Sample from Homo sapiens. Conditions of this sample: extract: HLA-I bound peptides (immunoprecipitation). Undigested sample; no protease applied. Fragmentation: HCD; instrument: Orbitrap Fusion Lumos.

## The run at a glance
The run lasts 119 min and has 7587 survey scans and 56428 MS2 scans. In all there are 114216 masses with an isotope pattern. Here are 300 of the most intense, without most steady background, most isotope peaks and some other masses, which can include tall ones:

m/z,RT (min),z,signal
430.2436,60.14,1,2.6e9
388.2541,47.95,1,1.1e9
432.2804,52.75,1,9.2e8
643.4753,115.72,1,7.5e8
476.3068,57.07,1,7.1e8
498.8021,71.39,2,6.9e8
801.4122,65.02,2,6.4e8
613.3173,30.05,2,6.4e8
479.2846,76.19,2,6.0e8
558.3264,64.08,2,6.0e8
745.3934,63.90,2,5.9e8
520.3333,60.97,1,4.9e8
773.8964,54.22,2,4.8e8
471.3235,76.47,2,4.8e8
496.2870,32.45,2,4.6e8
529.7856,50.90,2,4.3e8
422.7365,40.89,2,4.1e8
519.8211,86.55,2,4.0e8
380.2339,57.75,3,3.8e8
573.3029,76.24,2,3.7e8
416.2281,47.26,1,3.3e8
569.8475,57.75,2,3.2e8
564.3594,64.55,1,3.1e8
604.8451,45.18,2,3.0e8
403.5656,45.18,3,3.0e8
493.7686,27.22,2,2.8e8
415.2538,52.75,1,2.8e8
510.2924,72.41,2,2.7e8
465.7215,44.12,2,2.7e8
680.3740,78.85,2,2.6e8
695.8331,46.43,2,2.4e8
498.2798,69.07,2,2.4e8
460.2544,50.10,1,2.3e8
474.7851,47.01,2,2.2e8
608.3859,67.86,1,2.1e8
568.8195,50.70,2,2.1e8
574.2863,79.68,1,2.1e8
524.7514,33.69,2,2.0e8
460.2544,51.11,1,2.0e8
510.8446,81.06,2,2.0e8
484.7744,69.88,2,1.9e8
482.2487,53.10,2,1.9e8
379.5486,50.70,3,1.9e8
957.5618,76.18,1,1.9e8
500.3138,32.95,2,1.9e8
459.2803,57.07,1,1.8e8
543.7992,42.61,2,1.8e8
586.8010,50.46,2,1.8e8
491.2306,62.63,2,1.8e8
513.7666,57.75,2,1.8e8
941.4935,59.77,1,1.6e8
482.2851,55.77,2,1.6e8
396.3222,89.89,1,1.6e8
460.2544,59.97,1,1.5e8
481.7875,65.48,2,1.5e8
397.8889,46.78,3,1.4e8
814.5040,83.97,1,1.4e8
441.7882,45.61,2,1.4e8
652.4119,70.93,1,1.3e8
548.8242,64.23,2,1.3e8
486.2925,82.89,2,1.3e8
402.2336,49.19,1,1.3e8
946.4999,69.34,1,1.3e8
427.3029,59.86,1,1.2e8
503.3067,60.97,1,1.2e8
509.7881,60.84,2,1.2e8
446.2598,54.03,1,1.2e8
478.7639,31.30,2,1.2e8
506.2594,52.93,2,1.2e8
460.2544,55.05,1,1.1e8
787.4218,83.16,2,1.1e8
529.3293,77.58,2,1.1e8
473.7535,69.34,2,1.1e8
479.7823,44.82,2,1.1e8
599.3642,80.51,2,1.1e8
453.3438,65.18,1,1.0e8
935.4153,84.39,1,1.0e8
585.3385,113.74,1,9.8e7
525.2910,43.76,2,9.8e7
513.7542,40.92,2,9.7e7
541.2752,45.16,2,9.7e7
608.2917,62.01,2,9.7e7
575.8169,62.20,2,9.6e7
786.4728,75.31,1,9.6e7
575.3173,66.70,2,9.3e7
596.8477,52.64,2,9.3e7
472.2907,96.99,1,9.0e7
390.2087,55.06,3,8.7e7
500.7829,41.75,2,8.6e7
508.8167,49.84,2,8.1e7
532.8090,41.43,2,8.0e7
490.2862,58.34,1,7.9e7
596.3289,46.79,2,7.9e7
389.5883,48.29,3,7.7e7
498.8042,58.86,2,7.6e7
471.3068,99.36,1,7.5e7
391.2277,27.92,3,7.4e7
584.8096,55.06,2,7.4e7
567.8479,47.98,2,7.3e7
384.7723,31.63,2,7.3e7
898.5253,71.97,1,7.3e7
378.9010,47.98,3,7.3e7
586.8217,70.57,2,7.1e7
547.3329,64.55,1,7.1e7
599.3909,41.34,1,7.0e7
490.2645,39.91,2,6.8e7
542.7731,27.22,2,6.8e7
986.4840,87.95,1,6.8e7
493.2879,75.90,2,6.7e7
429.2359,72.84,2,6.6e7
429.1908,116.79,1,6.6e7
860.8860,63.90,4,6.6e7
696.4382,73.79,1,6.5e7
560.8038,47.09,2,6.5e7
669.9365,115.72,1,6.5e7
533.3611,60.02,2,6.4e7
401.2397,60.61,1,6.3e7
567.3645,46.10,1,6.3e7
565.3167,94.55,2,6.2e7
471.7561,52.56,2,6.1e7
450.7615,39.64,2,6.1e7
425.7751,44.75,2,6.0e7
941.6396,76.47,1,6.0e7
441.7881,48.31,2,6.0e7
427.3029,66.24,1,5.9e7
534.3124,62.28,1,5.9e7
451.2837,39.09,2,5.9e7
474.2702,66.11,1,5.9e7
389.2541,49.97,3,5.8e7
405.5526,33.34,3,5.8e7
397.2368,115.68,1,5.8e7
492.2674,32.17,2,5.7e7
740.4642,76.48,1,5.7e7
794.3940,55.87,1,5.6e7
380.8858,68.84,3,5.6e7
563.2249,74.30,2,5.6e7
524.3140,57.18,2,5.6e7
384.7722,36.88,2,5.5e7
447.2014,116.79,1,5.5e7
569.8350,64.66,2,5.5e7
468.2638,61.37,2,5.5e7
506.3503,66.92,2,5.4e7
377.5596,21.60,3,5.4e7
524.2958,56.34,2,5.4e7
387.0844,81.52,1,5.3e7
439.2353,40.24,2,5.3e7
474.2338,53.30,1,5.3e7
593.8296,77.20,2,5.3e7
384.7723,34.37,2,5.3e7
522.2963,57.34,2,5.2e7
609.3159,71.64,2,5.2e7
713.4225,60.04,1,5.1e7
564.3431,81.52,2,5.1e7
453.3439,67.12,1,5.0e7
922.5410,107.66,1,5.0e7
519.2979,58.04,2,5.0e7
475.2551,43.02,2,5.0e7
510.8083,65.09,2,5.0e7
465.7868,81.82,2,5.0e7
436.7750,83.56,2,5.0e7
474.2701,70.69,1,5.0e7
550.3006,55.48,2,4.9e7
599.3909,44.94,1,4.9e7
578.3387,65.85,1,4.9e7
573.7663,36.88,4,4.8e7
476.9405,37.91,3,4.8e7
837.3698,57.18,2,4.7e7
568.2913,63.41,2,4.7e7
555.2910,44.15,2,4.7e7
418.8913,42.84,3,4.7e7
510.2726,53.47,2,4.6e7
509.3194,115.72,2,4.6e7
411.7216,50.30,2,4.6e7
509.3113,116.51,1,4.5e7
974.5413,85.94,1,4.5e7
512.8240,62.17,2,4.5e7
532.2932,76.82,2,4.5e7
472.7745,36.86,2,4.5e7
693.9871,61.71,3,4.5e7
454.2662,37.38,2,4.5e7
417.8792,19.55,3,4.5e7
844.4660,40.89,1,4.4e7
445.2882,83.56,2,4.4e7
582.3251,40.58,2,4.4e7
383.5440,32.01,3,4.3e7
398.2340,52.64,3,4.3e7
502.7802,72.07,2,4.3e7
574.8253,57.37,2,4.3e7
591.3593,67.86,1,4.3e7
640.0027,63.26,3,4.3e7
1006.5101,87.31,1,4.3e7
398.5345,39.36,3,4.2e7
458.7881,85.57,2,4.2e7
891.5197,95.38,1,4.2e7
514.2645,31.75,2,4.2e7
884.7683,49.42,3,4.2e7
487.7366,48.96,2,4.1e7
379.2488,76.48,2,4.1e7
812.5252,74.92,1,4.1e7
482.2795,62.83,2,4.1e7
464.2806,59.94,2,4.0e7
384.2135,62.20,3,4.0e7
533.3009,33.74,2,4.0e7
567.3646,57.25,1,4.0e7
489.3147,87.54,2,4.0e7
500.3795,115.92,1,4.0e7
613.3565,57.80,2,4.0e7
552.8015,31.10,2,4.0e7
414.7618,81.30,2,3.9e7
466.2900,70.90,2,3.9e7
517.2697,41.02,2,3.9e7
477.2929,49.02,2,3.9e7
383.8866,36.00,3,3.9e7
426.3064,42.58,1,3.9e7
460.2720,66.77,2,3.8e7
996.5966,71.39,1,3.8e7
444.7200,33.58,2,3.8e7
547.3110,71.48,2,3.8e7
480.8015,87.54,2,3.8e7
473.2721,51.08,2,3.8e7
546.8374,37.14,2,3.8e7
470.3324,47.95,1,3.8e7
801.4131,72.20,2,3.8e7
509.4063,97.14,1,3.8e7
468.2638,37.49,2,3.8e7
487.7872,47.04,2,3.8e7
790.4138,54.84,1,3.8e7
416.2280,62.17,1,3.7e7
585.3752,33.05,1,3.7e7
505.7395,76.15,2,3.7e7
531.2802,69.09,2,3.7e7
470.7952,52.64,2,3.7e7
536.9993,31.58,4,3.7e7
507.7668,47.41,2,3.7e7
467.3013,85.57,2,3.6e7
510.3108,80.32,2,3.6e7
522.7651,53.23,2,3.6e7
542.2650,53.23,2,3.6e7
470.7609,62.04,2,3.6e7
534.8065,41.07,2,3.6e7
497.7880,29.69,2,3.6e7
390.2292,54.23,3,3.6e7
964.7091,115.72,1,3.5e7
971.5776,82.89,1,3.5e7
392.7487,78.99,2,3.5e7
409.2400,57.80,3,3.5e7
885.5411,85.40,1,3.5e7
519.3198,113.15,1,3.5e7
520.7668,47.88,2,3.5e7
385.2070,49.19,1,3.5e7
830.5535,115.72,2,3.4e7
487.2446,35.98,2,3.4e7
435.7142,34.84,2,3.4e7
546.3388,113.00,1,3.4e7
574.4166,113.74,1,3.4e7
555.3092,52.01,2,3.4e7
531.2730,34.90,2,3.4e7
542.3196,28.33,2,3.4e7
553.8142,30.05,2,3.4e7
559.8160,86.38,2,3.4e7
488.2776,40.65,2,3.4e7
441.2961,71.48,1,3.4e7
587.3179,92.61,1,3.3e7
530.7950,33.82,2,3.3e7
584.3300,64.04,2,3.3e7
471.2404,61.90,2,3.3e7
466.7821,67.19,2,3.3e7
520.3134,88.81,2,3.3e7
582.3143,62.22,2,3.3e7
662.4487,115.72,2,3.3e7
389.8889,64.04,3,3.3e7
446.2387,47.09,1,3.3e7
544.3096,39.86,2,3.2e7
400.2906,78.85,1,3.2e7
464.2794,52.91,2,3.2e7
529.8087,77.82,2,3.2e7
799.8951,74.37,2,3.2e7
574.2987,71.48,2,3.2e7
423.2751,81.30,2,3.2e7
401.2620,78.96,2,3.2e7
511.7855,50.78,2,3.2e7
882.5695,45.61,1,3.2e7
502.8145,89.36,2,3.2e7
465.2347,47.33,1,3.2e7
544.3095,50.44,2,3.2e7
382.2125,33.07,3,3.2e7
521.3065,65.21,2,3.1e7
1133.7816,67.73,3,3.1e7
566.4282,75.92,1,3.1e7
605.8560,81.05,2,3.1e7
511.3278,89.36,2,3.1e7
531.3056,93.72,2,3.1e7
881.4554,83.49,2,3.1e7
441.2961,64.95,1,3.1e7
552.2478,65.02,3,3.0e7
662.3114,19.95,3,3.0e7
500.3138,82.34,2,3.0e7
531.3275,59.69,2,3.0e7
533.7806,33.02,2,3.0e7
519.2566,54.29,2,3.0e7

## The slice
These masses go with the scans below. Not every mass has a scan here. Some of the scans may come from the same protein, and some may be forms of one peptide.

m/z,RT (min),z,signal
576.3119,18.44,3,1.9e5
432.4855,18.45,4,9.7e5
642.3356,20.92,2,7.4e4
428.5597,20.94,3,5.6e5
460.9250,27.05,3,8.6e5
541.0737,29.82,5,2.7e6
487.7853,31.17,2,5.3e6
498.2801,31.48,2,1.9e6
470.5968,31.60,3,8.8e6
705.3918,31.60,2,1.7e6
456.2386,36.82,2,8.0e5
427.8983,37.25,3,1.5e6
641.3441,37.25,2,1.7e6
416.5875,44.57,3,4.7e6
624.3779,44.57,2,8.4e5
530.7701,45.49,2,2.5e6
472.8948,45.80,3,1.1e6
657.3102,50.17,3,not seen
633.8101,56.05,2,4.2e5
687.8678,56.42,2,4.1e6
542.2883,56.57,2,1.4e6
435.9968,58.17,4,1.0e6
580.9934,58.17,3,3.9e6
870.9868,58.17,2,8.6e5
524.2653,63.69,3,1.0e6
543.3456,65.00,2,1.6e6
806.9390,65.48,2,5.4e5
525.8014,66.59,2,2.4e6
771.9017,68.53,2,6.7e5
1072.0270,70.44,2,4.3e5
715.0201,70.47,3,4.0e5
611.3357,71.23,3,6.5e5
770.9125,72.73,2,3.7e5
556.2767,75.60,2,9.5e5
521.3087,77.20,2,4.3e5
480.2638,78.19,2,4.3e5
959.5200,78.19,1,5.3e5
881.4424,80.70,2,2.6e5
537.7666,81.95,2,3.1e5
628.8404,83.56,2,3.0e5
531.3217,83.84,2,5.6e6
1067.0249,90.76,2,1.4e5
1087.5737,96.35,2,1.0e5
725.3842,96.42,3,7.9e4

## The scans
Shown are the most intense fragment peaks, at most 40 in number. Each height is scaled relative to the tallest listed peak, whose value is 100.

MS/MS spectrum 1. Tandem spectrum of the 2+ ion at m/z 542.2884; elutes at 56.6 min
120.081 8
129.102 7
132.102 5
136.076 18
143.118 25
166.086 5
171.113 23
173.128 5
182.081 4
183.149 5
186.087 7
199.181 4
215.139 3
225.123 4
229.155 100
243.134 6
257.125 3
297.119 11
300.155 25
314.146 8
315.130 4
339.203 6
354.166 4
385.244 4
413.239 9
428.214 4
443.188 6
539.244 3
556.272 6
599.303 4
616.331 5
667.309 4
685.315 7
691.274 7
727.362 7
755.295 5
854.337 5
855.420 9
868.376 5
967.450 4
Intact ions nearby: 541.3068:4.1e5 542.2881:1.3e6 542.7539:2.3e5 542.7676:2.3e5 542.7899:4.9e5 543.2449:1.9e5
Fragment ions:
132.102	y1 +I
229.155	y2 +P
171.113	b2 +AV
300.155	b3 +E
413.239	b4 +L
599.303	b6 +EG
727.362	b7 +Q
855.420	b8 +Q
339.203	y3-H2O
143.118	a2
385.244	a4
186.087	internal GQ
215.139	internal EL-CO
225.123	internal EL-H2O
243.134	internal EL
257.125	internal QQ
297.119	internal EGQ-H2O
314.146	internal GQQ
315.130	internal EGQ
428.214	internal LEGQ
443.188	internal EGQQ
Interpretation: AVELEGQQPI (confidence 99%)
From: Delta-1-pyrroline-5-carboxylate dehydrogenase, mitochondrial (ALDH4A1, P30038)

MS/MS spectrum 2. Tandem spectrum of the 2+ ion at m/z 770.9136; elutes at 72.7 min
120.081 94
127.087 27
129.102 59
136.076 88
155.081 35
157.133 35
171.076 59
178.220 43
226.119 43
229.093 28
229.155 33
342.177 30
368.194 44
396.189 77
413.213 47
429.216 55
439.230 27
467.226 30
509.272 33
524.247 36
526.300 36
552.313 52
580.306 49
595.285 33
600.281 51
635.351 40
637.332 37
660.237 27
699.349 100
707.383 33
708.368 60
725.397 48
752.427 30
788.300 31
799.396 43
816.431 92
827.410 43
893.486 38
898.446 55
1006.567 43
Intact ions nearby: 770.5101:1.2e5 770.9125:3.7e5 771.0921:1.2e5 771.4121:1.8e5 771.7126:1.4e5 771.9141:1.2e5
Fragment ions:
816.431	y8
413.213	b5
526.300	b6 +L
725.397	b9 +AGA
893.486	b11 +PA
1006.567	b12 +L
752.427	y8-CH4SO
396.189	b5-NH3
509.272	b6-NH3
580.306	b7-NH3
637.332	b8-NH3
707.383	b9-H2O
708.368	b9-NH3
157.133	a2
226.119	internal GAP
229.093	internal GGN
342.177	internal IGGN
429.216	internal PALM[Oxidation]
600.281	internal PALM[Oxidation]GN
Interpretation: AIGGNLAGAPALM[Oxidation]GNVV (confidence 90%)
From: Delta-1-pyrroline-5-carboxylate dehydrogenase, mitochondrial (ALDH4A1, P30038)

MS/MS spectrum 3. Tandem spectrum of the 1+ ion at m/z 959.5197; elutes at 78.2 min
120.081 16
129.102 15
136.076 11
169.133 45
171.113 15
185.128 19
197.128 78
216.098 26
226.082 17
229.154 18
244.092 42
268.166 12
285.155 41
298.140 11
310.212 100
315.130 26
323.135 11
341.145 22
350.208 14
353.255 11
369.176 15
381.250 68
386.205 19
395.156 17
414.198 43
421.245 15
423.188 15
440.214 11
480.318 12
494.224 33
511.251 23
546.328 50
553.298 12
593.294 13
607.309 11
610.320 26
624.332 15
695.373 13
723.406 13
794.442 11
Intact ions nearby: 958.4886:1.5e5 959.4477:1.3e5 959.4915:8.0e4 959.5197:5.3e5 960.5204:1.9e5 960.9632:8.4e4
Fragment ions:
350.208	y3 +LAF
546.328	y5 +PV
171.113	b2 +VA
285.155	b3 +N
414.198	b4 +E
511.251	b5 +P
610.320	b6 +V
723.406	b7 +L
794.442	b8 +A
494.224	b5-NH3
593.294	b6-NH3
386.205	a4
310.212	internal PVL
315.130	internal ANE
323.135	internal NEP-H2O
341.145	internal NEP
381.250	internal PVLA
440.214	internal NEPV
120.081	immonium F
Interpretation: VANEPVLAF (confidence 99%)
From: Delta-1-pyrroline-5-carboxylate dehydrogenase, mitochondrial (ALDH4A1, P30038)

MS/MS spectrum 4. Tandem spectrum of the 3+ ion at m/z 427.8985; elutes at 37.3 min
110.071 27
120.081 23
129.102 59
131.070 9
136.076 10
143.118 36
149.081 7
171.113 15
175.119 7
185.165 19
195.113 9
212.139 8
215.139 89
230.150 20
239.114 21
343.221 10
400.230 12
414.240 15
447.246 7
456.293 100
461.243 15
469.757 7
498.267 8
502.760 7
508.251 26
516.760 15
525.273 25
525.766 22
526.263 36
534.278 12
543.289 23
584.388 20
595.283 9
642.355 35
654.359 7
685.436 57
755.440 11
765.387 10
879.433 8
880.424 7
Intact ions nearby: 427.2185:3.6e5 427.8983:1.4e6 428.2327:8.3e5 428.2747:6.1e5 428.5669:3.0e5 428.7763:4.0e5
Fragment ions:
215.139	y2 +PV
239.114	b2 +HT
526.263	b5 +SSL
654.359	b6 +K
469.757	b9^2 +VAN
534.278	b10^2 +E
508.251	b5-H2O
461.243	b9-NH3^2
525.273	b10-H2O^2
525.766	b10-NH3^2
498.267	a5
110.071	immonium H
Interpretation: HTSSLKVANEPV (confidence 90%)
From: Delta-1-pyrroline-5-carboxylate dehydrogenase, mitochondrial (ALDH4A1, P30038)

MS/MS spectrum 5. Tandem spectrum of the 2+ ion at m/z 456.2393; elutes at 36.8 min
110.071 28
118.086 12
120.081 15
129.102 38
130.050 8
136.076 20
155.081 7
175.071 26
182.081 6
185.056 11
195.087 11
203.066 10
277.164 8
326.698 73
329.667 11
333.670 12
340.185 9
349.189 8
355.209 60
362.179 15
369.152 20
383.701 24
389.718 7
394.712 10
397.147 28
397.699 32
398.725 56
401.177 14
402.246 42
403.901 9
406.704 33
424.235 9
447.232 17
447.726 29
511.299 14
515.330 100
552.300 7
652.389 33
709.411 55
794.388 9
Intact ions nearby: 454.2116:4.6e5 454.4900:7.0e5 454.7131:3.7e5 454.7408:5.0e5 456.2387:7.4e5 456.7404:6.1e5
Fragment ions:
118.086	y1 +V
402.246	y4 +RGA
515.330	y5 +I
652.389	y6 +H
326.698	y6^2
709.411	y7 +G
355.209	y7^2
398.725	y8^2 +S
203.066	b2 +DS
397.147	b4 +GH
333.670	b6^2 +IR
362.179	b7^2 +G
794.388	b8 +A
397.699	b8^2
389.718	y8-H2O^2
185.056	b2-H2O
175.071	a2
369.152	a4
447.232	parent-H2O^2
447.726	parent-NH3^2
195.087	internal GH
110.071	immonium H
Interpretation: DSGHIRGAV (confidence 99%)
From: Thiosulfate sulfurtransferase (TST, Q16762)

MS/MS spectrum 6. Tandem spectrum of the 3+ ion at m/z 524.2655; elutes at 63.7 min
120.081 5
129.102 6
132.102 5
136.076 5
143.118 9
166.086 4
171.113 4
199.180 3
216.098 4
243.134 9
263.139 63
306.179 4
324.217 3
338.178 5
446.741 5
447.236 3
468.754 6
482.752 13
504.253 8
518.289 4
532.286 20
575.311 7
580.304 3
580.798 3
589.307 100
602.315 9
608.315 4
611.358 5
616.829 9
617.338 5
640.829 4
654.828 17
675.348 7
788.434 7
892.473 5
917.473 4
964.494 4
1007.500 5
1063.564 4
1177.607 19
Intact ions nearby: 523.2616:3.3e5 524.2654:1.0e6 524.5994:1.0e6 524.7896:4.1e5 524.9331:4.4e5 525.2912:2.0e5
Fragment ions:
166.086	y1 +F
263.139	y2 +P
171.113	b2 +GL
447.236	b9^2
964.494	b10 +A
482.752	b10^2
1063.564	b11 +V
532.286	b11^2
1177.607	b12 +N
589.307	b12^2
654.828	b13^2 +M
580.304	b12-H2O^2
580.798	b12-NH3^2
143.118	a2
120.081	immonium F
Interpretation: GLDSGHIRGAVNMPF (confidence 99%)
From: Thiosulfate sulfurtransferase (TST, Q16762)

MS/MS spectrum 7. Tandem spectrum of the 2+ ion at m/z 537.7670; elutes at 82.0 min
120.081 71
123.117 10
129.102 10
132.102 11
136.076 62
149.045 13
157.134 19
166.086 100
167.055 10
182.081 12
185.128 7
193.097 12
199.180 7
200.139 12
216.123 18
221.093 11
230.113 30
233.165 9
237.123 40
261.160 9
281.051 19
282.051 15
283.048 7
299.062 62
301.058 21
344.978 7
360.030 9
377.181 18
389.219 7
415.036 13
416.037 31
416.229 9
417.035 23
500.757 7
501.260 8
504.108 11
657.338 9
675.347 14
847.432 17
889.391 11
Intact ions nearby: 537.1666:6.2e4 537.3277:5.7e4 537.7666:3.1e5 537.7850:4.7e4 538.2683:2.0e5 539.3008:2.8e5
Fragment ions:
166.086	y1 +F
237.123	y2 +A
230.113	b2 +TQ
377.181	b3 +F
675.347	b6 +LQG
657.338	b6-H2O
193.097	internal GY-CO
221.093	internal GY
233.165	internal FL-CO
261.160	internal FL
389.219	internal QFL
120.081	immonium F
136.076	immonium Y
Interpretation: TQFLQGYAF (confidence 99%)
From: Bile salt export pump (ABCB11, O95342)

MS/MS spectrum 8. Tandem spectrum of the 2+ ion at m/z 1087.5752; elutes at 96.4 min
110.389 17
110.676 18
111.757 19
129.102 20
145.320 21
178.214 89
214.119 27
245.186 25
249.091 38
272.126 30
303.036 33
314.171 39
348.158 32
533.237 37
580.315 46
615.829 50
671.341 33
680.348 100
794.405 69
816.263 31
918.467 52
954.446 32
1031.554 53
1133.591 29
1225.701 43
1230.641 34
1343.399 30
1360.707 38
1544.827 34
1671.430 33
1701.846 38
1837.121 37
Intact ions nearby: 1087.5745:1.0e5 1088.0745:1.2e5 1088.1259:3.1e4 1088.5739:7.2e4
Fragment ions:
245.186	y2 +LI
249.091	b2 +TM[Oxidation]
348.158	b3 +V
533.237	b5 +GQ
918.467	b9
1031.554	b10 +I
580.315	b11^2 +Q
1230.641	b12 +A
615.829	b12^2
680.348	b13^2 +E
794.405	b15^2 +ID
671.341	b13-H2O^2
214.119	internal AAA
272.126	internal AAE
314.171	internal AEI
Interpretation: TM[Oxidation]VGQGKTVIQAEIDAAAELI (confidence 99%)
From: Delta-1-pyrroline-5-carboxylate dehydrogenase, mitochondrial (ALDH4A1, P30038)

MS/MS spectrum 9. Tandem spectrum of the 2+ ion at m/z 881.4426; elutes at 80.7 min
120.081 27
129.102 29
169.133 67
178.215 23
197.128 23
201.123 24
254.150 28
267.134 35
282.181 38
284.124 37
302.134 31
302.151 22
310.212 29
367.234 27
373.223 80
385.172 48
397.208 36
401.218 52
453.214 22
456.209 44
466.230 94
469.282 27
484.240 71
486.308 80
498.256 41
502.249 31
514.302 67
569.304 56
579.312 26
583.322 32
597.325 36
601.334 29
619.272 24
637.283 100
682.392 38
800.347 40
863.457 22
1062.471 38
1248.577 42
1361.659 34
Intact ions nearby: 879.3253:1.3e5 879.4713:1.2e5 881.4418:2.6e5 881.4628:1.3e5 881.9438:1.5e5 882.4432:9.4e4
Fragment ions:
637.283	y5
800.347	y6 +Y
1062.471	y8 +YV
1248.577	y10 +SV
1361.659	y11 +L
302.151	b3 +FGP
401.218	b4 +V
514.302	b5 +L
601.334	b6 +S
863.457	b8 +VY
619.272	y5-H2O
583.322	b6-H2O
682.392	b7-H2O
373.223	a4
486.308	a5
254.150	internal GPV
310.212	internal PVL
367.234	internal GPVL
456.209	internal PDDK
120.081	immonium F
Interpretation: FGPVLSVYVYPDDKY (confidence 99%)
From: Delta-1-pyrroline-5-carboxylate dehydrogenase, mitochondrial (ALDH4A1, P30038)

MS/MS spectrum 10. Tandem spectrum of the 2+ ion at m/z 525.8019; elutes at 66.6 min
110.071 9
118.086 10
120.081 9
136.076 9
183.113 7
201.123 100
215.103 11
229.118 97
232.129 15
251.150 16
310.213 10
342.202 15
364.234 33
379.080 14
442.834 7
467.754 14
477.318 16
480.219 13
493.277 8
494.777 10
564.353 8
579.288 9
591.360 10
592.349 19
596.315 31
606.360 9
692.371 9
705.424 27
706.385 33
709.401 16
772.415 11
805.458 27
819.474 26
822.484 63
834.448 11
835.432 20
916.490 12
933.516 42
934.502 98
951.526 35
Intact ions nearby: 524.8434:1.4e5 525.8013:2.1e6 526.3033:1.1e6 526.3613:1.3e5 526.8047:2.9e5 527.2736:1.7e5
Fragment ions:
118.086	y1 +V
232.129	y2 +N
596.315	y5 +HLN
709.401	y6 +L
822.484	y7 +L
951.526	y8 +E
229.118	b2 +VE
342.202	b3 +L
592.349	b5 +LH
705.424	b6 +L
819.474	b7 +N
933.516	b8 +N
215.103	y2-NH3
579.288	y5-NH3
692.371	y6-NH3
805.458	y7-NH3
934.502	y8-NH3
467.754	y8-NH3^2
916.490	b8-NH3
201.123	a2
564.353	a5
251.150	internal LH
364.234	internal LLH
477.318	internal LLHL
493.277	internal ELLH
110.071	immonium H
Interpretation: VELLHLNNV (confidence 99%)
From: Signal peptide peptidase (HM13, Q8TCT9)

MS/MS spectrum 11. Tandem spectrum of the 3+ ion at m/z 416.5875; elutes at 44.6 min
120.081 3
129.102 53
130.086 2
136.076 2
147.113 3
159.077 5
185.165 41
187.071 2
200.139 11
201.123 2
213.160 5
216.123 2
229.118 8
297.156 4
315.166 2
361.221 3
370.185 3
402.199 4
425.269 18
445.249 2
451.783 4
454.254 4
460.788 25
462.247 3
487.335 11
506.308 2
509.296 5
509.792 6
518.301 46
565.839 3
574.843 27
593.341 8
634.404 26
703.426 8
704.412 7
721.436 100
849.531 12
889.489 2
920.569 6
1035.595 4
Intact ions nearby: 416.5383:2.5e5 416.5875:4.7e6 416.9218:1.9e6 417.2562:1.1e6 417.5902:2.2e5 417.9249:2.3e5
Fragment ions:
147.113	y1 +K
487.335	y4 +ARI
634.404	y5 +F
721.436	y6 +S
361.221	y6^2
849.531	y7 +K
425.269	y7^2
920.569	y8 +A
460.788	y8^2
1035.595	y9 +D
518.301	y9^2
574.843	y10^2 +I
213.160	b2 +VI
129.102	y1-H2O
130.086	y1-NH3
200.139	y3-NH3^2
703.426	y6-H2O
704.412	y6-NH3
451.783	y8-H2O^2
509.296	y9-H2O^2
509.792	y9-NH3^2
565.839	y10-H2O^2
185.165	a2
159.077	internal DA-CO
187.071	internal DA
201.123	internal ID-CO
229.118	internal ID
315.166	internal DAK
402.199	internal DAKS
462.247	internal SFAR
120.081	immonium F
Interpretation: VIDAKSFARIK (confidence 99%)
From: Delta-1-pyrroline-5-carboxylate dehydrogenase, mitochondrial (ALDH4A1, P30038)

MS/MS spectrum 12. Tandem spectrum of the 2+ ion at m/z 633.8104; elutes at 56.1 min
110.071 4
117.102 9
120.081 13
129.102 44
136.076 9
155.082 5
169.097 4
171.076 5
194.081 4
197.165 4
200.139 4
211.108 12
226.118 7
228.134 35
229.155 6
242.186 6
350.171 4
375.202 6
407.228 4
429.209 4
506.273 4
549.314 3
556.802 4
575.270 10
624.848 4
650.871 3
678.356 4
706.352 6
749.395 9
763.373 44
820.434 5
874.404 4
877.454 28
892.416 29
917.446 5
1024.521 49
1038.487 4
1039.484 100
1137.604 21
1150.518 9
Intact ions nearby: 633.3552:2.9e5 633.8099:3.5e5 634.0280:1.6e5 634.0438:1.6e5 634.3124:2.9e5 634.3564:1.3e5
Fragment ions:
350.171	y3 +PSF
506.273	y4 +R
706.352	y6 +AE
763.373	y7 +G
892.416	y8 +E
1039.484	y9 +F
228.134	b2 +VQ
375.202	b3 +F
917.446	b8
874.404	y8-H2O
1150.518	y10-NH3
575.270	y10-H2O^2
211.108	b2-NH3
200.139	a2
120.081	immonium F
Interpretation: VQFEGAERPSF (confidence 99%)
From: SH2 domain-containing adapter protein E (SHE, Q5VZ18)

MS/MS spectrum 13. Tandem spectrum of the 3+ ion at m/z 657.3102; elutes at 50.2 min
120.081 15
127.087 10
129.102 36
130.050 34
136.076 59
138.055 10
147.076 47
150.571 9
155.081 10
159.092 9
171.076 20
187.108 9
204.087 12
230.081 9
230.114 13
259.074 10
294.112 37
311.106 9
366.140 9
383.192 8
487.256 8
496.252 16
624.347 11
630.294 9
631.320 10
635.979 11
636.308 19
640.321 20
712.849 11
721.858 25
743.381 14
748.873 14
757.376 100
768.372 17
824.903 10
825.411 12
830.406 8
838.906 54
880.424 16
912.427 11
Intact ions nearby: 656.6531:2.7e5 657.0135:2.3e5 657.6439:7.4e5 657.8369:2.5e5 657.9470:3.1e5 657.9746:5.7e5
Fragment ions:
147.076	y1 +Q
294.112	y2 +M[Oxidation]
496.252	b4
624.347	b5 +K
640.321	b11^2
721.858	b12^2 +Y
757.376	b13^2 +A
838.906	b14^2 +Y
912.427	b15^2 +M[Oxidation]
130.050	y1-NH3
230.114	y2-CH4SO
631.320	b11-H2O^2
712.849	b12-H2O^2
635.979	parent-CH4SO^3
311.106	internal YM[Oxidation]
383.192	internal PLGD
136.076	immonium Y
159.092	immonium W
636.308	parent-CH4SO^3 13C
Interpretation: KETHKPLGDWSYAYM[Oxidation]Q (confidence 90%)
From: Delta-1-pyrroline-5-carboxylate dehydrogenase, mitochondrial (ALDH4A1, P30038)

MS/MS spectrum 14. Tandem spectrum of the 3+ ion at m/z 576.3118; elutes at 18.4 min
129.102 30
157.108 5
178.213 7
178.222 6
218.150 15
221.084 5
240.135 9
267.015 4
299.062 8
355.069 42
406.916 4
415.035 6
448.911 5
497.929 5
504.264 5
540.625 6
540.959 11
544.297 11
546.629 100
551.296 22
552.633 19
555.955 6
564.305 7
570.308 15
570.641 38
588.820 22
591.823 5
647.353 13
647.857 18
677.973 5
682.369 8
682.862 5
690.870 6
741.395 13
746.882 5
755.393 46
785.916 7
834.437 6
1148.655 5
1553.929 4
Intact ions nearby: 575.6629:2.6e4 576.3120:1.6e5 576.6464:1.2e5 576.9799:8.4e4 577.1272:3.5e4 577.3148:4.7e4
Fragment ions:
218.150	y2 +KA
834.437	y8
588.820	y11^2 +SRV
785.916	y15^2
551.296	b5
647.353	b12^2
690.870	b13^2 +S
755.393	b14^2 +E
741.395	y14-H2O^2
682.369	b13-NH3^2
746.882	b14-NH3^2
570.308	parent-H2O^3
570.641	parent-NH3^3
647.857	b12^2 13C
Interpretation: RAPPESRVSQGKSEKA (confidence 90%)
From: Thiosulfate sulfurtransferase (TST, Q16762)

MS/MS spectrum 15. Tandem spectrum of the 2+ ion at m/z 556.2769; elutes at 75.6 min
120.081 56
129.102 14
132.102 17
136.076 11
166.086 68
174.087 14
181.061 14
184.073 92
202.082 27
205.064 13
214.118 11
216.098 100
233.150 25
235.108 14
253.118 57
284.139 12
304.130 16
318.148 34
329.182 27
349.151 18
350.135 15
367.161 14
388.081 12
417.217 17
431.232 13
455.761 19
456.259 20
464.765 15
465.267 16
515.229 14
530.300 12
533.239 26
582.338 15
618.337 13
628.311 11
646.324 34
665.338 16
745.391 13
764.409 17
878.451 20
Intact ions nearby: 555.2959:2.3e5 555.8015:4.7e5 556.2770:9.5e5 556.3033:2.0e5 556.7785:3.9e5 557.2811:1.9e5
Fragment ions:
166.086	y1 +F
253.118	y2 +S
367.161	y3 +N
216.098	b2 +SQ
329.182	b3 +I
533.239	b5 +GM[Oxidation]
646.324	b6 +I
745.391	b7 +V
235.108	y2-H2O
349.151	y3-H2O
350.135	y3-NH3
878.451	y8-H2O
515.229	b5-H2O
628.311	b6-H2O
174.087	internal NS-CO
184.073	internal NS-H2O
202.082	internal NS
205.064	internal GM[Oxidation]
214.118	internal VN
318.148	internal IGM[Oxidation]
417.217	internal GM[Oxidation]IV
431.232	internal IGM[Oxidation]I
120.081	immonium F
Interpretation: SQIGM[Oxidation]IVNSF (confidence 99%)
From: Bile salt export pump (ABCB11, O95342)

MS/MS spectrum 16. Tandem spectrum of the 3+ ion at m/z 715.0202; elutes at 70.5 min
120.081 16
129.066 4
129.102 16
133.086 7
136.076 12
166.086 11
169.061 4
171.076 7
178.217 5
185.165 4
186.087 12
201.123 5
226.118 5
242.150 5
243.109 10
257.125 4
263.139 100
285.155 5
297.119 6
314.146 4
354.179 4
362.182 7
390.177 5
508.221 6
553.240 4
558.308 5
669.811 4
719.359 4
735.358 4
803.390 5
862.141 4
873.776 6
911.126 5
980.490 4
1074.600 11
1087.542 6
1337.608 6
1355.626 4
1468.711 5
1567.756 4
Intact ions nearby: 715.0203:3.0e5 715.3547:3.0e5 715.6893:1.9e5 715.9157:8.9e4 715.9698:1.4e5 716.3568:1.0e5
Fragment ions:
166.086	y1 +F
263.139	y2 +P
129.066	b2 +AG
243.109	b3 +N
390.177	b4 +F
553.240	b5 +Y
1355.626	b13
1468.711	b14 +I
1337.608	b13-H2O
980.490	b19-H2O^2
362.182	a4
186.087	internal GQ
201.123	internal SI
226.118	internal QP
257.125	internal QQ
285.155	internal VGQ
314.146	internal GQQ
354.179	internal QQP
120.081	immonium F
136.076	immonium Y
Interpretation: AGNFYINDKSTGSIVGQQPF (confidence 90%)
From: Delta-1-pyrroline-5-carboxylate dehydrogenase, mitochondrial (ALDH4A1, P30038)

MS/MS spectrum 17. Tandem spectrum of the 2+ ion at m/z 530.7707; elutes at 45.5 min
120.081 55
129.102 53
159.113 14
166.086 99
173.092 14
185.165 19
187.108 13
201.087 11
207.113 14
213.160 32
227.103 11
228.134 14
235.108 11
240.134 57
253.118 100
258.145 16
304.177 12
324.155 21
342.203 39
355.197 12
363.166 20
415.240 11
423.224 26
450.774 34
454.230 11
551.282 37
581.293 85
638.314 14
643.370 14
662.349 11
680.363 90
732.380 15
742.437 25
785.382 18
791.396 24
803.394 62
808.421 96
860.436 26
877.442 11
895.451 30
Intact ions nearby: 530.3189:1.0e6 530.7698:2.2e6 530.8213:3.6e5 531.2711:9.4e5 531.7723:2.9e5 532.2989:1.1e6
Fragment ions:
166.086	y1 +F
253.118	y2 +S
803.394	y7
258.145	b2 +KE
355.197	b3 +P
581.293	b5 +PE
680.363	b6 +V
808.421	b7 +Q
895.451	b8 +S
235.108	y2-H2O
363.166	y3-H2O
785.382	y7-H2O
240.134	b2-H2O
662.349	b6-H2O
791.396	b7-NH3
877.442	b8-H2O
227.103	internal EP
228.134	internal VQ
324.155	internal EPP
423.224	internal PPEV
454.230	internal PEVQ
551.282	internal PPEVQ
638.314	internal PPEVQS
120.081	immonium F
Interpretation: KEPPEVQSF (confidence 99%)
From: Protein KIBRA (WWC1, Q8IX03)

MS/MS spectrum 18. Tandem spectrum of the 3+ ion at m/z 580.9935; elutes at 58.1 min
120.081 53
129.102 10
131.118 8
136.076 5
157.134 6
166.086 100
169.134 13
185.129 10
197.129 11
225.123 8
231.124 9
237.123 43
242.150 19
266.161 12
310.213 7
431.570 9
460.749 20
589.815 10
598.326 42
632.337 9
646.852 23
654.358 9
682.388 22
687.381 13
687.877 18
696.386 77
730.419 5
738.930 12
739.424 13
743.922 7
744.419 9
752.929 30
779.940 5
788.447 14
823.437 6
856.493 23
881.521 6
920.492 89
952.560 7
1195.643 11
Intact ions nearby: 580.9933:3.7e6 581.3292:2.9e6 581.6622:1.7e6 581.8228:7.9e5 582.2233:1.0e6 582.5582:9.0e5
Fragment ions:
166.086	y1 +F
237.123	y2 +A
266.161	b2 +KH
654.358	b6
881.521	b8 +KV
952.560	b9 +A
1195.643	b11 +NE
598.326	b11^2
646.852	b12^2 +P
696.386	b13^2 +V
752.929	b14^2 +L
788.447	b15^2 +A
589.815	b11-NH3^2
687.381	b13-H2O^2
743.922	b14-H2O^2
744.419	b14-NH3^2
779.940	b15-NH3^2
157.134	internal LA-CO
169.134	internal PV-CO
185.129	internal LA
197.129	internal PV
310.213	internal PVL
120.081	immonium F
687.877	b13-H2O^2 13C
Interpretation: KHTSSLKVANEPVLAF (confidence 99%)
From: Delta-1-pyrroline-5-carboxylate dehydrogenase, mitochondrial (ALDH4A1, P30038)

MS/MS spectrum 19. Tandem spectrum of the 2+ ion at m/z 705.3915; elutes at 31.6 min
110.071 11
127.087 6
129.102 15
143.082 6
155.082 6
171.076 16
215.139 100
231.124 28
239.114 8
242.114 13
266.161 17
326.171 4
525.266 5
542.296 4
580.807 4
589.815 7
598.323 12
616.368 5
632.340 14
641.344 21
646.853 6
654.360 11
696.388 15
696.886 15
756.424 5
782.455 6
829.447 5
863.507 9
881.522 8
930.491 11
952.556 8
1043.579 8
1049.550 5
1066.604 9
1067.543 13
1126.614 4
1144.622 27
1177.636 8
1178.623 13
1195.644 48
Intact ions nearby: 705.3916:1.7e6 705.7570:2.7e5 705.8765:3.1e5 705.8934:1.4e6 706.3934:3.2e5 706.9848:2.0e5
Compared with scan 4, this peptide measures about 128.09 Da heavier. Shared peaks include that scan's y2. Shifted by that mass, divided by the ion's charge: that scan's b5 to 654.360 (b6 here), b6 to 782.455 (b7 here), b10^2 to 598.323 (b11^2 here).
Fragment ions:
215.139	y2 +PV
756.424	y7
1043.579	y10 +SSL
1144.622	y11 +T
641.344	y12^2 +H
266.161	b2 +KH
654.360	b6
782.455	b7 +K
881.522	b8 +V
952.556	b9 +A
1066.604	b10 +N
1195.644	b11 +E
598.323	b11^2
646.853	b12^2 +P
326.171	y3-H2O
1126.614	y11-H2O
632.340	y12-H2O^2
863.507	b8-H2O
1177.636	b11-H2O
1178.623	b11-NH3
589.815	b11-NH3^2
696.388	parent-H2O^2
696.886	parent-NH3^2
239.114	internal HT
110.071	immonium H
Interpretation: KHTSSLKVANEPV (confidence 99%)
From: Delta-1-pyrroline-5-carboxylate dehydrogenase, mitochondrial (ALDH4A1, P30038)

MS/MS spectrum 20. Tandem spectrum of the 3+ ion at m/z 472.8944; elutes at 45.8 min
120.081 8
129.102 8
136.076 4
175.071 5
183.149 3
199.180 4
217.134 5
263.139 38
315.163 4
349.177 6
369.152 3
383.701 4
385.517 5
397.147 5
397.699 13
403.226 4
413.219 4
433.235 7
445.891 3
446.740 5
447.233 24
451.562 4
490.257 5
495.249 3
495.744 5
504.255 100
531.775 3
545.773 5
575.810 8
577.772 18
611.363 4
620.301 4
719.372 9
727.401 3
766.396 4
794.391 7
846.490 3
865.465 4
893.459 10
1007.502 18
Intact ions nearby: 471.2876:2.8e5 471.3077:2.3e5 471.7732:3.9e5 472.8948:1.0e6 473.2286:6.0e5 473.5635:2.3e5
Compared with scan 5, this peptide measures about 505.20 Da heavier. The peaks in common include that scan's b4, b8 and b8^2.
Fragment ions:
263.139	y2 +PF
397.147	b4
794.391	b8
397.699	b8^2
893.459	b9 +V
447.233	b9^2
1007.502	b10 +N
504.255	b10^2
577.772	b11^2 +M[Oxidation]
495.249	b10-H2O^2
495.744	b10-NH3^2
175.071	a2
369.152	a4
766.396	a8
865.465	a9
451.562	parent-CH4SO^3
120.081	immonium F
Interpretation: DSGHIRGAVNM[Oxidation]PF (confidence 90%)
From: Thiosulfate sulfurtransferase (TST, Q16762)

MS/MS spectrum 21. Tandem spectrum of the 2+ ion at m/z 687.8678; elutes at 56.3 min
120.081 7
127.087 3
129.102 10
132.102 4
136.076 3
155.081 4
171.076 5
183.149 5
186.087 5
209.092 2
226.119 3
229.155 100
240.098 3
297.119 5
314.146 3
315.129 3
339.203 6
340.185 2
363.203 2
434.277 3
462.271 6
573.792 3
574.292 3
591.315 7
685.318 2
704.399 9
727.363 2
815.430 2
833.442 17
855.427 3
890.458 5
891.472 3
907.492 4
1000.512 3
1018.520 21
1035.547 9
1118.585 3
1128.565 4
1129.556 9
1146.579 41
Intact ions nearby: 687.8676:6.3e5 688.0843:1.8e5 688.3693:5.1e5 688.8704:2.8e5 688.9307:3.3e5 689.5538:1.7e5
Compared with scan 1, the neutral mass is about 291.16 Da heavier. Shared peaks include scan 1's y1 and y2. Moved by the same mass: that scan's b2 to 462.271 (b4 here), b3 to 591.315 (b5 here), b4 to 704.399 (b6 here), b6 to 890.458 (b8 here), b7 to 1018.520 (b9 here).
Fragment ions:
132.102	y1 +I
229.155	y2 +P
363.203	b3 +KYA
462.271	b4 +V
591.315	b5 +E
704.399	b6 +L
833.442	b7 +E
890.458	b8 +G
1018.520	b9 +Q
1146.579	b10 +Q
573.792	b10^2
339.203	y3-H2O
340.185	y3-NH3
574.292	b5-NH3
815.430	b7-H2O
1000.512	b9-H2O
1128.565	b10-H2O
1129.556	b10-NH3
434.277	a4
1118.585	a10
186.087	internal GQ
226.119	internal QP
297.119	internal EGQ-H2O
314.146	internal GQQ
315.129	internal EGQ
136.076	immonium Y
Interpretation: KYAVELEGQQPI (confidence 99%)
From: Delta-1-pyrroline-5-carboxylate dehydrogenase, mitochondrial (ALDH4A1, P30038)

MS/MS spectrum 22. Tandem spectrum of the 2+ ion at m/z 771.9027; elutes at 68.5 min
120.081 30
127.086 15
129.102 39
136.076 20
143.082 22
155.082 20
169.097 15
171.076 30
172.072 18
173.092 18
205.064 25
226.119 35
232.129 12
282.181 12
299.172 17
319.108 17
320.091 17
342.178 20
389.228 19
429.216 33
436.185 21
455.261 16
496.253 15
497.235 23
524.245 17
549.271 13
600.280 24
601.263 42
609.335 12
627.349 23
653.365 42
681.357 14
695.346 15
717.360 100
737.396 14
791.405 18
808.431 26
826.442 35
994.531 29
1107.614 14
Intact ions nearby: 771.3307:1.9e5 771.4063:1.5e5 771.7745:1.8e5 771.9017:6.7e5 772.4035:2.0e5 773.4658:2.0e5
Fragment ions:
232.129	y2 +NV
436.185	y4 +M[Oxidation]G
549.271	y5 +L
717.360	y7 +PA
173.092	b2 +TA
627.349	b7
826.442	b10 +AGA
994.531	b12 +PA
1107.614	b13 +L
653.365	y7-CH4SO
155.082	b2-H2O
496.253	b6-H2O
497.235	b6-NH3
609.335	b7-H2O
681.357	b8-NH3
737.396	b9-H2O
808.431	b10-H2O
169.097	internal AP
172.072	internal GN
205.064	internal M[Oxidation]G
226.119	internal GAP
282.181	internal PAL
299.172	internal NLA
319.108	internal M[Oxidation]GN
342.178	internal IGGN
429.216	internal PALM[Oxidation]
600.280	internal PALM[Oxidation]GN
Interpretation: TAIGGNLAGAPALM[Oxidation]GNV (confidence 90%)
From: Delta-1-pyrroline-5-carboxylate dehydrogenase, mitochondrial (ALDH4A1, P30038)

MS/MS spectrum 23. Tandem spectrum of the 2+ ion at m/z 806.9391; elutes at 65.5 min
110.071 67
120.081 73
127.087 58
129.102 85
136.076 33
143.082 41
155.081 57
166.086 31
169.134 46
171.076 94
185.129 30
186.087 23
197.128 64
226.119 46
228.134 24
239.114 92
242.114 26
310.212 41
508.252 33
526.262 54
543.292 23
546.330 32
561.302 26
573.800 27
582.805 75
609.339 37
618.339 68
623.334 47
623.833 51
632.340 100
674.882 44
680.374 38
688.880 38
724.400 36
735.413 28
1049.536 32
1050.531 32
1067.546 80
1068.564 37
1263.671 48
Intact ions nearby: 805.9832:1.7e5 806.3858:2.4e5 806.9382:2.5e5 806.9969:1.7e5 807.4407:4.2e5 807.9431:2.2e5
Relative to scan 18, this peptide measures about 128.10 Da lighter. Shared peaks include that scan's y1. Moved by the same mass, divided by the ion's charge: that scan's b6 to 526.262 (b5 here), b11 to 1067.546 (b10 here), b12^2 to 582.805 (b11^2 here), b13^2 to 632.340 (b12^2 here), b14^2 to 688.880 (b13^2 here).
Fragment ions:
166.086	y1 +F
546.330	y5
239.114	b2 +HT
526.262	b5 +SSL
1067.546	b10
582.805	b11^2 +P
1263.671	b12 +V
632.340	b12^2
688.880	b13^2 +L
724.400	b14^2 +A
508.252	b5-H2O
735.413	b7-H2O
1049.536	b10-H2O
1050.531	b10-NH3
573.800	b11-H2O^2
623.334	b12-H2O^2
680.374	b13-NH3^2
169.134	internal PV-CO
185.129	internal LA
186.087	internal AN
197.128	internal PV
310.212	internal PVL
110.071	immonium H
120.081	immonium F
623.833	b12-H2O^2 13C
Interpretation: HTSSLKVANEPVLAF (confidence 99%)
From: Delta-1-pyrroline-5-carboxylate dehydrogenase, mitochondrial (ALDH4A1, P30038)

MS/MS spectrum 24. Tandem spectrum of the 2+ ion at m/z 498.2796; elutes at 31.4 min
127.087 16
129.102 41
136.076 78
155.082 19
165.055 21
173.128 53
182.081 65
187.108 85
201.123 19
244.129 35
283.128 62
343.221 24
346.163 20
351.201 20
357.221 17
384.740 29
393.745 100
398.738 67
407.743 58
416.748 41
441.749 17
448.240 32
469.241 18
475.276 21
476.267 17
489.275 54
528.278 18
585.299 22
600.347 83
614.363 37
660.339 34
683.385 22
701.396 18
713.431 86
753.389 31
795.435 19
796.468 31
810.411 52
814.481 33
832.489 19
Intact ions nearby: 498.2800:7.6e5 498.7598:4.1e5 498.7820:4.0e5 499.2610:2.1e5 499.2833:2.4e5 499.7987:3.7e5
Fragment ions:
182.081	y1 +Y
283.128	y2 +T
795.435	y6
201.123	b2 +TV
357.221	b3 +R
600.347	b5 +KD
713.431	b6 +L
814.481	b7 +T
407.743	b7^2
796.468	b7-H2O
398.738	b7-H2O^2
173.128	a2
489.275	parent-H2O^2
244.129	internal KD
136.076	immonium Y
Interpretation: TVRKDLTY (confidence 65%) / KVRTDITY (confidence 25%) / VTTRAALTY (confidence 10%)
The evidence is split between these peptides.
From: Retinoic acid receptor RXR-alpha (RXRA, P19793), if the peptide is right

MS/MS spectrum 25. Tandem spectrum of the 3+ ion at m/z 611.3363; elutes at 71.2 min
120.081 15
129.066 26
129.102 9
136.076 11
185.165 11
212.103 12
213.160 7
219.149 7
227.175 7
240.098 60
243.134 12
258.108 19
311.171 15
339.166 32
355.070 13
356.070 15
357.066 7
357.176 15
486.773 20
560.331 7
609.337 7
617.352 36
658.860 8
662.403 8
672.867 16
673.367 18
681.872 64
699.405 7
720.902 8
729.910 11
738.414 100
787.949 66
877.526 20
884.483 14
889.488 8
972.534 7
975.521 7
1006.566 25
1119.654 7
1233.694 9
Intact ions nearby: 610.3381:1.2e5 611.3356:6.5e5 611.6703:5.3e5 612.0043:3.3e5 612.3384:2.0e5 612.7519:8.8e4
Fragment ions:
662.403	y5
877.526	y7 +SK
1006.566	y8 +E
1119.654	y9 +L
560.331	y9^2
1233.694	y10 +N
617.352	y10^2
681.872	y11^2 +E
738.414	y12^2 +L
787.949	y13^2 +V
258.108	b2 +EQ
357.176	b3 +V
213.160	y2-H2O
672.867	y11-H2O^2
240.098	b2-H2O
339.166	b3-H2O
243.134	internal LE
120.081	immonium F
673.367	y11-H2O^2 13C
Interpretation: EQVLENLESKRFQLV (confidence 99%)
From: Thiosulfate sulfurtransferase (TST, Q16762)

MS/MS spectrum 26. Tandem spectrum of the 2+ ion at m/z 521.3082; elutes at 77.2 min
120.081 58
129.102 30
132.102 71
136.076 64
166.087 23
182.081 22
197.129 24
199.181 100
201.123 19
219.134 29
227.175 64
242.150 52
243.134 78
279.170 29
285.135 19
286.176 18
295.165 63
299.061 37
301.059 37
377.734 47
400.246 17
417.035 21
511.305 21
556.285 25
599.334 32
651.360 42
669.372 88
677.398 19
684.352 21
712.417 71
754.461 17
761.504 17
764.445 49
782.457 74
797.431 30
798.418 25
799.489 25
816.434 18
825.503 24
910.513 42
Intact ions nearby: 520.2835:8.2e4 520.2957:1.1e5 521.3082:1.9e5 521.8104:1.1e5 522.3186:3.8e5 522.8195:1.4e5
Fragment ions:
132.102	y1 +L
227.175	b2 +LL
511.305	b4 +FH
669.372	b6 +GT
782.457	b7 +L
910.513	b8 +Q
242.150	y2-H2O
243.134	y2-NH3
797.431	y7-H2O
798.418	y7-NH3
651.360	b6-H2O
764.445	b7-H2O
199.181	a2
754.461	a7
285.135	internal FH
120.081	immonium F
Interpretation: LLFHGTLQL (confidence 99%)
From: Angiopoietin-like protein 8 (ANGPTL8, Q6UXH0)

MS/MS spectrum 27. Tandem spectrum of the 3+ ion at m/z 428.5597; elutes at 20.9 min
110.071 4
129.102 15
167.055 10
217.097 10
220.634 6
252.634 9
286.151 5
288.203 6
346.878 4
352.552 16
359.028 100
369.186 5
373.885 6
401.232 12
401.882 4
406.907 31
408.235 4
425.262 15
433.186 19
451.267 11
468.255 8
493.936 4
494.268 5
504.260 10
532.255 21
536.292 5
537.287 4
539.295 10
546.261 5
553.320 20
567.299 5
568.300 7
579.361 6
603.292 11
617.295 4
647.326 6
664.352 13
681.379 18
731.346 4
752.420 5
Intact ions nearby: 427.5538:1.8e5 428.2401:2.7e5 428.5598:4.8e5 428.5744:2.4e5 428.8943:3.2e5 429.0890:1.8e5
Fragment ions:
288.203	y2 +RL
425.262	y3 +H
553.320	y4 +Q
681.379	y5 +Q
752.420	y6 +A
286.151	b2 +RE
433.186	b3 +M[Oxidation]
217.097	b3^2
532.255	b4 +V
603.292	b5 +A
731.346	b6 +Q
408.235	y3-NH3
536.292	y4-NH3
664.352	y5-NH3
369.186	b3-CH4SO
468.255	b4-CH4SO
539.295	b5-CH4SO
504.260	a4
110.071	immonium H
Interpretation: REM[Oxidation]VAQQHRL (confidence 99%)
From: Angiopoietin-like protein 8 (ANGPTL8, Q6UXH0)

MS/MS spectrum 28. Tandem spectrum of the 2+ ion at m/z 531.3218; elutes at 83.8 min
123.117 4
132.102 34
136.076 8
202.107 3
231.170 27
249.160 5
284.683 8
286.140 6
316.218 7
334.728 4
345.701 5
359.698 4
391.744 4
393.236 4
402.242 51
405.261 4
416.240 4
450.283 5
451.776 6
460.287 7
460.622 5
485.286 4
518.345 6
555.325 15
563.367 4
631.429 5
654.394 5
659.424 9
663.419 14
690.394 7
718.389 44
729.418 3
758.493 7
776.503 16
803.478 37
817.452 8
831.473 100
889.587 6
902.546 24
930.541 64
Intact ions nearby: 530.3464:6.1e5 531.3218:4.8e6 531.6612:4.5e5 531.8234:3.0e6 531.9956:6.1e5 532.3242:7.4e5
Fragment ions:
132.102	y1 +L
231.170	y2 +V
663.419	y5 +RYI
776.503	y6 +I
889.587	y7 +L
286.140	b3 +GDL
555.325	b5 +IR
718.389	b6 +Y
359.698	b6^2
831.473	b7 +I
416.240	b7^2
930.541	b8 +V
690.394	a6
803.478	a7
902.546	a8
136.076	immonium Y
Interpretation: GDLIRYIVL (confidence 99%)
From: Serine/threonine-protein kinase ATR (ATR, Q13535)

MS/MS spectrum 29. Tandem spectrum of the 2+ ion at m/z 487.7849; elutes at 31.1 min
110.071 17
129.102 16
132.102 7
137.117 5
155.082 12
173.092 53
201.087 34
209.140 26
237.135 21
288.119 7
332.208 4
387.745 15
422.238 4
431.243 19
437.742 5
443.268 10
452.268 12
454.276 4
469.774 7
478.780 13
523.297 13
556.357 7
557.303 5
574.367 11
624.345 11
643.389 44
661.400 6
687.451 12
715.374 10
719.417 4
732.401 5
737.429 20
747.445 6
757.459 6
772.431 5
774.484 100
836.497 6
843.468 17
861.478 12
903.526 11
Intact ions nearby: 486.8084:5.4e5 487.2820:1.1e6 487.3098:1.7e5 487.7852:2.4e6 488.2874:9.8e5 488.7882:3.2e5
Fragment ions:
132.102	y1 +L
574.367	y5
687.451	y6 +I
774.484	y7 +S
387.745	y7^2
903.526	y8 +E
452.268	y8^2
201.087	b2 +AE
288.119	b3 +S
557.303	b5 +IR
715.374	b7 +TG
843.468	b8 +K
422.238	b8^2
556.357	y5-H2O
757.459	y7-NH3
173.092	a2
478.780	parent-H2O^2
Interpretation: AESIRTGKL (confidence 99%)
From: Thiosulfate sulfurtransferase (TST, Q16762)

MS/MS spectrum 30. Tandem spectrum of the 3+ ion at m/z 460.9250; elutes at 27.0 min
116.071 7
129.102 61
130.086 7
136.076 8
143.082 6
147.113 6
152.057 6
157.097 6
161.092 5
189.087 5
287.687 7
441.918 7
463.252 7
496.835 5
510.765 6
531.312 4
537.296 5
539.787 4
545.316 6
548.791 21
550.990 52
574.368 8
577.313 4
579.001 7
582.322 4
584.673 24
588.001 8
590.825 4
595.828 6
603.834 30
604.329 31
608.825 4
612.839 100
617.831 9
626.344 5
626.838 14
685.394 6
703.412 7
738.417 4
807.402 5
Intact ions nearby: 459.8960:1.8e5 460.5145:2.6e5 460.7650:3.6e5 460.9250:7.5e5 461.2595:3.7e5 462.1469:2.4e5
Fragment ions:
147.113	y1 +K
574.368	y5
287.687	y5^2
703.412	y6 +E
531.312	y9^2 +RTT
612.839	y10^2 +Y
441.918	y11^3 +V
157.097	b2 +GV
577.313	b5 +YRT
807.402	b7 +TE
510.765	b9^2 +GR
617.831	b11^2 +LT
130.086	y1-NH3
116.071	y2-NH3^2
685.394	y6-H2O
603.834	y10-H2O^2
604.329	y10-NH3^2
608.825	b11-H2O^2
129.102	a2
136.076	immonium Y
Interpretation: GVYRTTEGRLTK (confidence 99%)
From: Angiopoietin-like protein 8 (ANGPTL8, Q6UXH0)

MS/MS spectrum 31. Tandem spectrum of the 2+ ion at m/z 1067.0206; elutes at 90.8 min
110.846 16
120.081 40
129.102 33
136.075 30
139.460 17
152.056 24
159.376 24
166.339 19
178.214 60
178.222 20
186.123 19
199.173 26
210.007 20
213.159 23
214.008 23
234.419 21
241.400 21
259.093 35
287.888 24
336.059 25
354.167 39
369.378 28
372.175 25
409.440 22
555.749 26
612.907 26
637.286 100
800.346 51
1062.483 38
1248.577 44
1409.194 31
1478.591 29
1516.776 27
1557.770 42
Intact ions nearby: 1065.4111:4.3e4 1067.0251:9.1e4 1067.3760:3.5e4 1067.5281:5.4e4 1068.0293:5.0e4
Against scan 9, the neutral mass is about 371.16 Da heavier. The peaks in common include that scan's y5, y6, y8 and y10.
Fragment ions:
637.286	y5
800.346	y6 +Y
1062.483	y8 +YV
1248.577	y10 +SV
1557.770	y13 +PVL
259.093	b2 +EE
372.175	b3 +I
354.167	b3-H2O
213.159	internal VL
120.081	immonium F
136.075	immonium Y
Interpretation: EEIFGPVLSVYVYPDDKY (confidence 90%)
From: Delta-1-pyrroline-5-carboxylate dehydrogenase, mitochondrial (ALDH4A1, P30038)

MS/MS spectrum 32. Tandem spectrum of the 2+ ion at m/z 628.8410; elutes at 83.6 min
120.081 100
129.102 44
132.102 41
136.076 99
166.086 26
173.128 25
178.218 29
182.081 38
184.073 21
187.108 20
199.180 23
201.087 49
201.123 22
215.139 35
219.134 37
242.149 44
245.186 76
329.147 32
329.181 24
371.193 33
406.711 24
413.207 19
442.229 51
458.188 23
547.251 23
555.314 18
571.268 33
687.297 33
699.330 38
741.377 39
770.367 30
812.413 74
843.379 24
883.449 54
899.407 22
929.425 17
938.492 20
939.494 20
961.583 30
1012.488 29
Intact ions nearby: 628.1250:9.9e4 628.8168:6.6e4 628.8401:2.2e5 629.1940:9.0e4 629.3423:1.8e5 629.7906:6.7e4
Fragment ions:
132.102	y1 +I
245.186	y2 +L
242.149	b2 +IQ
442.229	b4 +AE
555.314	b5 +I
741.377	b7 +DA
812.413	b8 +A
883.449	b9 +A
1012.488	b10 +E
329.147	internal QAE
371.193	internal IDAA
Interpretation: IQAEIDAAAELI (confidence 99%)
From: Delta-1-pyrroline-5-carboxylate dehydrogenase, mitochondrial (ALDH4A1, P30038)

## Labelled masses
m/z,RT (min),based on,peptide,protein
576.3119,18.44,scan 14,RAPPESRVSQGKSEKA,TST
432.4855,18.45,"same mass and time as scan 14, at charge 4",RAPPESRVSQGKSEKA,TST
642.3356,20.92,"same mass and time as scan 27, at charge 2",REM[Oxidation]VAQQHRL,ANGPTL8
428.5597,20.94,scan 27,REM[Oxidation]VAQQHRL,ANGPTL8
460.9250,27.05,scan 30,GVYRTTEGRLTK,ANGPTL8
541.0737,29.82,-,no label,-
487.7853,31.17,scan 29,AESIRTGKL,TST
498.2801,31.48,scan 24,TVRKDLTY (uncertain),"RXRA, if the peptide is right"
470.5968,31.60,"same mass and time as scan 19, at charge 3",KHTSSLKVANEPV,ALDH4A1
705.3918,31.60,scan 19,KHTSSLKVANEPV,ALDH4A1
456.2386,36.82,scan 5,DSGHIRGAV,TST
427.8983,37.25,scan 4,HTSSLKVANEPV,ALDH4A1
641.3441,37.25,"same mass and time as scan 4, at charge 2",HTSSLKVANEPV,ALDH4A1
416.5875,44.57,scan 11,VIDAKSFARIK,ALDH4A1
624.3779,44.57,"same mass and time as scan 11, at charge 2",VIDAKSFARIK,ALDH4A1
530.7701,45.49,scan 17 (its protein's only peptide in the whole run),KEPPEVQSF,WWC1 (rests on one peptide)
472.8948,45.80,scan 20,DSGHIRGAVNM[Oxidation]PF,TST
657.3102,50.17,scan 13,KETHKPLGDWSYAYM[Oxidation]Q,ALDH4A1
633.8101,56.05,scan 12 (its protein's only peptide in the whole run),VQFEGAERPSF,SHE (rests on one peptide)
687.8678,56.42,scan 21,KYAVELEGQQPI,ALDH4A1
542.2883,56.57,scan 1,AVELEGQQPI,ALDH4A1
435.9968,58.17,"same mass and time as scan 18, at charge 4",KHTSSLKVANEPVLAF,ALDH4A1
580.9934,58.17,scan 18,KHTSSLKVANEPVLAF,ALDH4A1
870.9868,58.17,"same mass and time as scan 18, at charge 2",KHTSSLKVANEPVLAF,ALDH4A1
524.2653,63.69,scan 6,GLDSGHIRGAVNMPF,TST
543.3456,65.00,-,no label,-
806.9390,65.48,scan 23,HTSSLKVANEPVLAF,ALDH4A1
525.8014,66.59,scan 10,VELLHLNNV,HM13
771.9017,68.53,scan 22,TAIGGNLAGAPALM[Oxidation]GNV,ALDH4A1
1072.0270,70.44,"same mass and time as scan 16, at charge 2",AGNFYINDKSTGSIVGQQPF,ALDH4A1
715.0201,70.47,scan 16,AGNFYINDKSTGSIVGQQPF,ALDH4A1
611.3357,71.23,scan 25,EQVLENLESKRFQLV,TST
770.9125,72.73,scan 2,AIGGNLAGAPALM[Oxidation]GNVV,ALDH4A1
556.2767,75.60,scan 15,SQIGM[Oxidation]IVNSF,ABCB11
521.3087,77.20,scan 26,LLFHGTLQL,ANGPTL8
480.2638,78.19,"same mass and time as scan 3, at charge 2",VANEPVLAF,ALDH4A1
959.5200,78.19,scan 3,VANEPVLAF,ALDH4A1
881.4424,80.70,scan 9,FGPVLSVYVYPDDKY,ALDH4A1
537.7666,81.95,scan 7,TQFLQGYAF,ABCB11
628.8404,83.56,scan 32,IQAEIDAAAELI,ALDH4A1
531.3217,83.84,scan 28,GDLIRYIVL,ATR
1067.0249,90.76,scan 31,EEIFGPVLSVYVYPDDKY,ALDH4A1
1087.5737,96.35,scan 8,TM[Oxidation]VGQGKTVIQAEIDAAAELI,ALDH4A1
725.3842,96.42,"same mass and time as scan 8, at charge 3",TM[Oxidation]VGQGKTVIQAEIDAAAELI,ALDH4A1

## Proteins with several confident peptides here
- Scans 1, 2, 3, 4, 8, 9, 11, 13, 16, 18, 19, 21, 22, 23, 31 and 32: 16 peptides of Delta-1-pyrroline-5-carboxylate dehydrogenase, mitochondrial (ALDH4A1, P30038). These scans cover residues 25-40, 147-167, 175-186, 213-230, 391-401, 446-463, 501-520 and 548-563 of its 563 residues.
- Scans 5, 6, 14, 20, 25 and 29: 6 peptides of Thiosulfate sulfurtransferase (TST, Q16762). These scans cover residues 17-25, 166-180, 199-213 and 282-297 of its 297 residues.
- Scans 7 and 15: 2 peptides of Bile salt export pump (ABCB11, O95342). These scans cover residues 812-820 and 874-883 of its 1321 residues.
- Scans 26, 27 and 30: 3 peptides of Angiopoietin-like protein 8 (ANGPTL8, Q6UXH0). These scans cover residues 37-45, 51-62 and 175-184 of its 198 residues.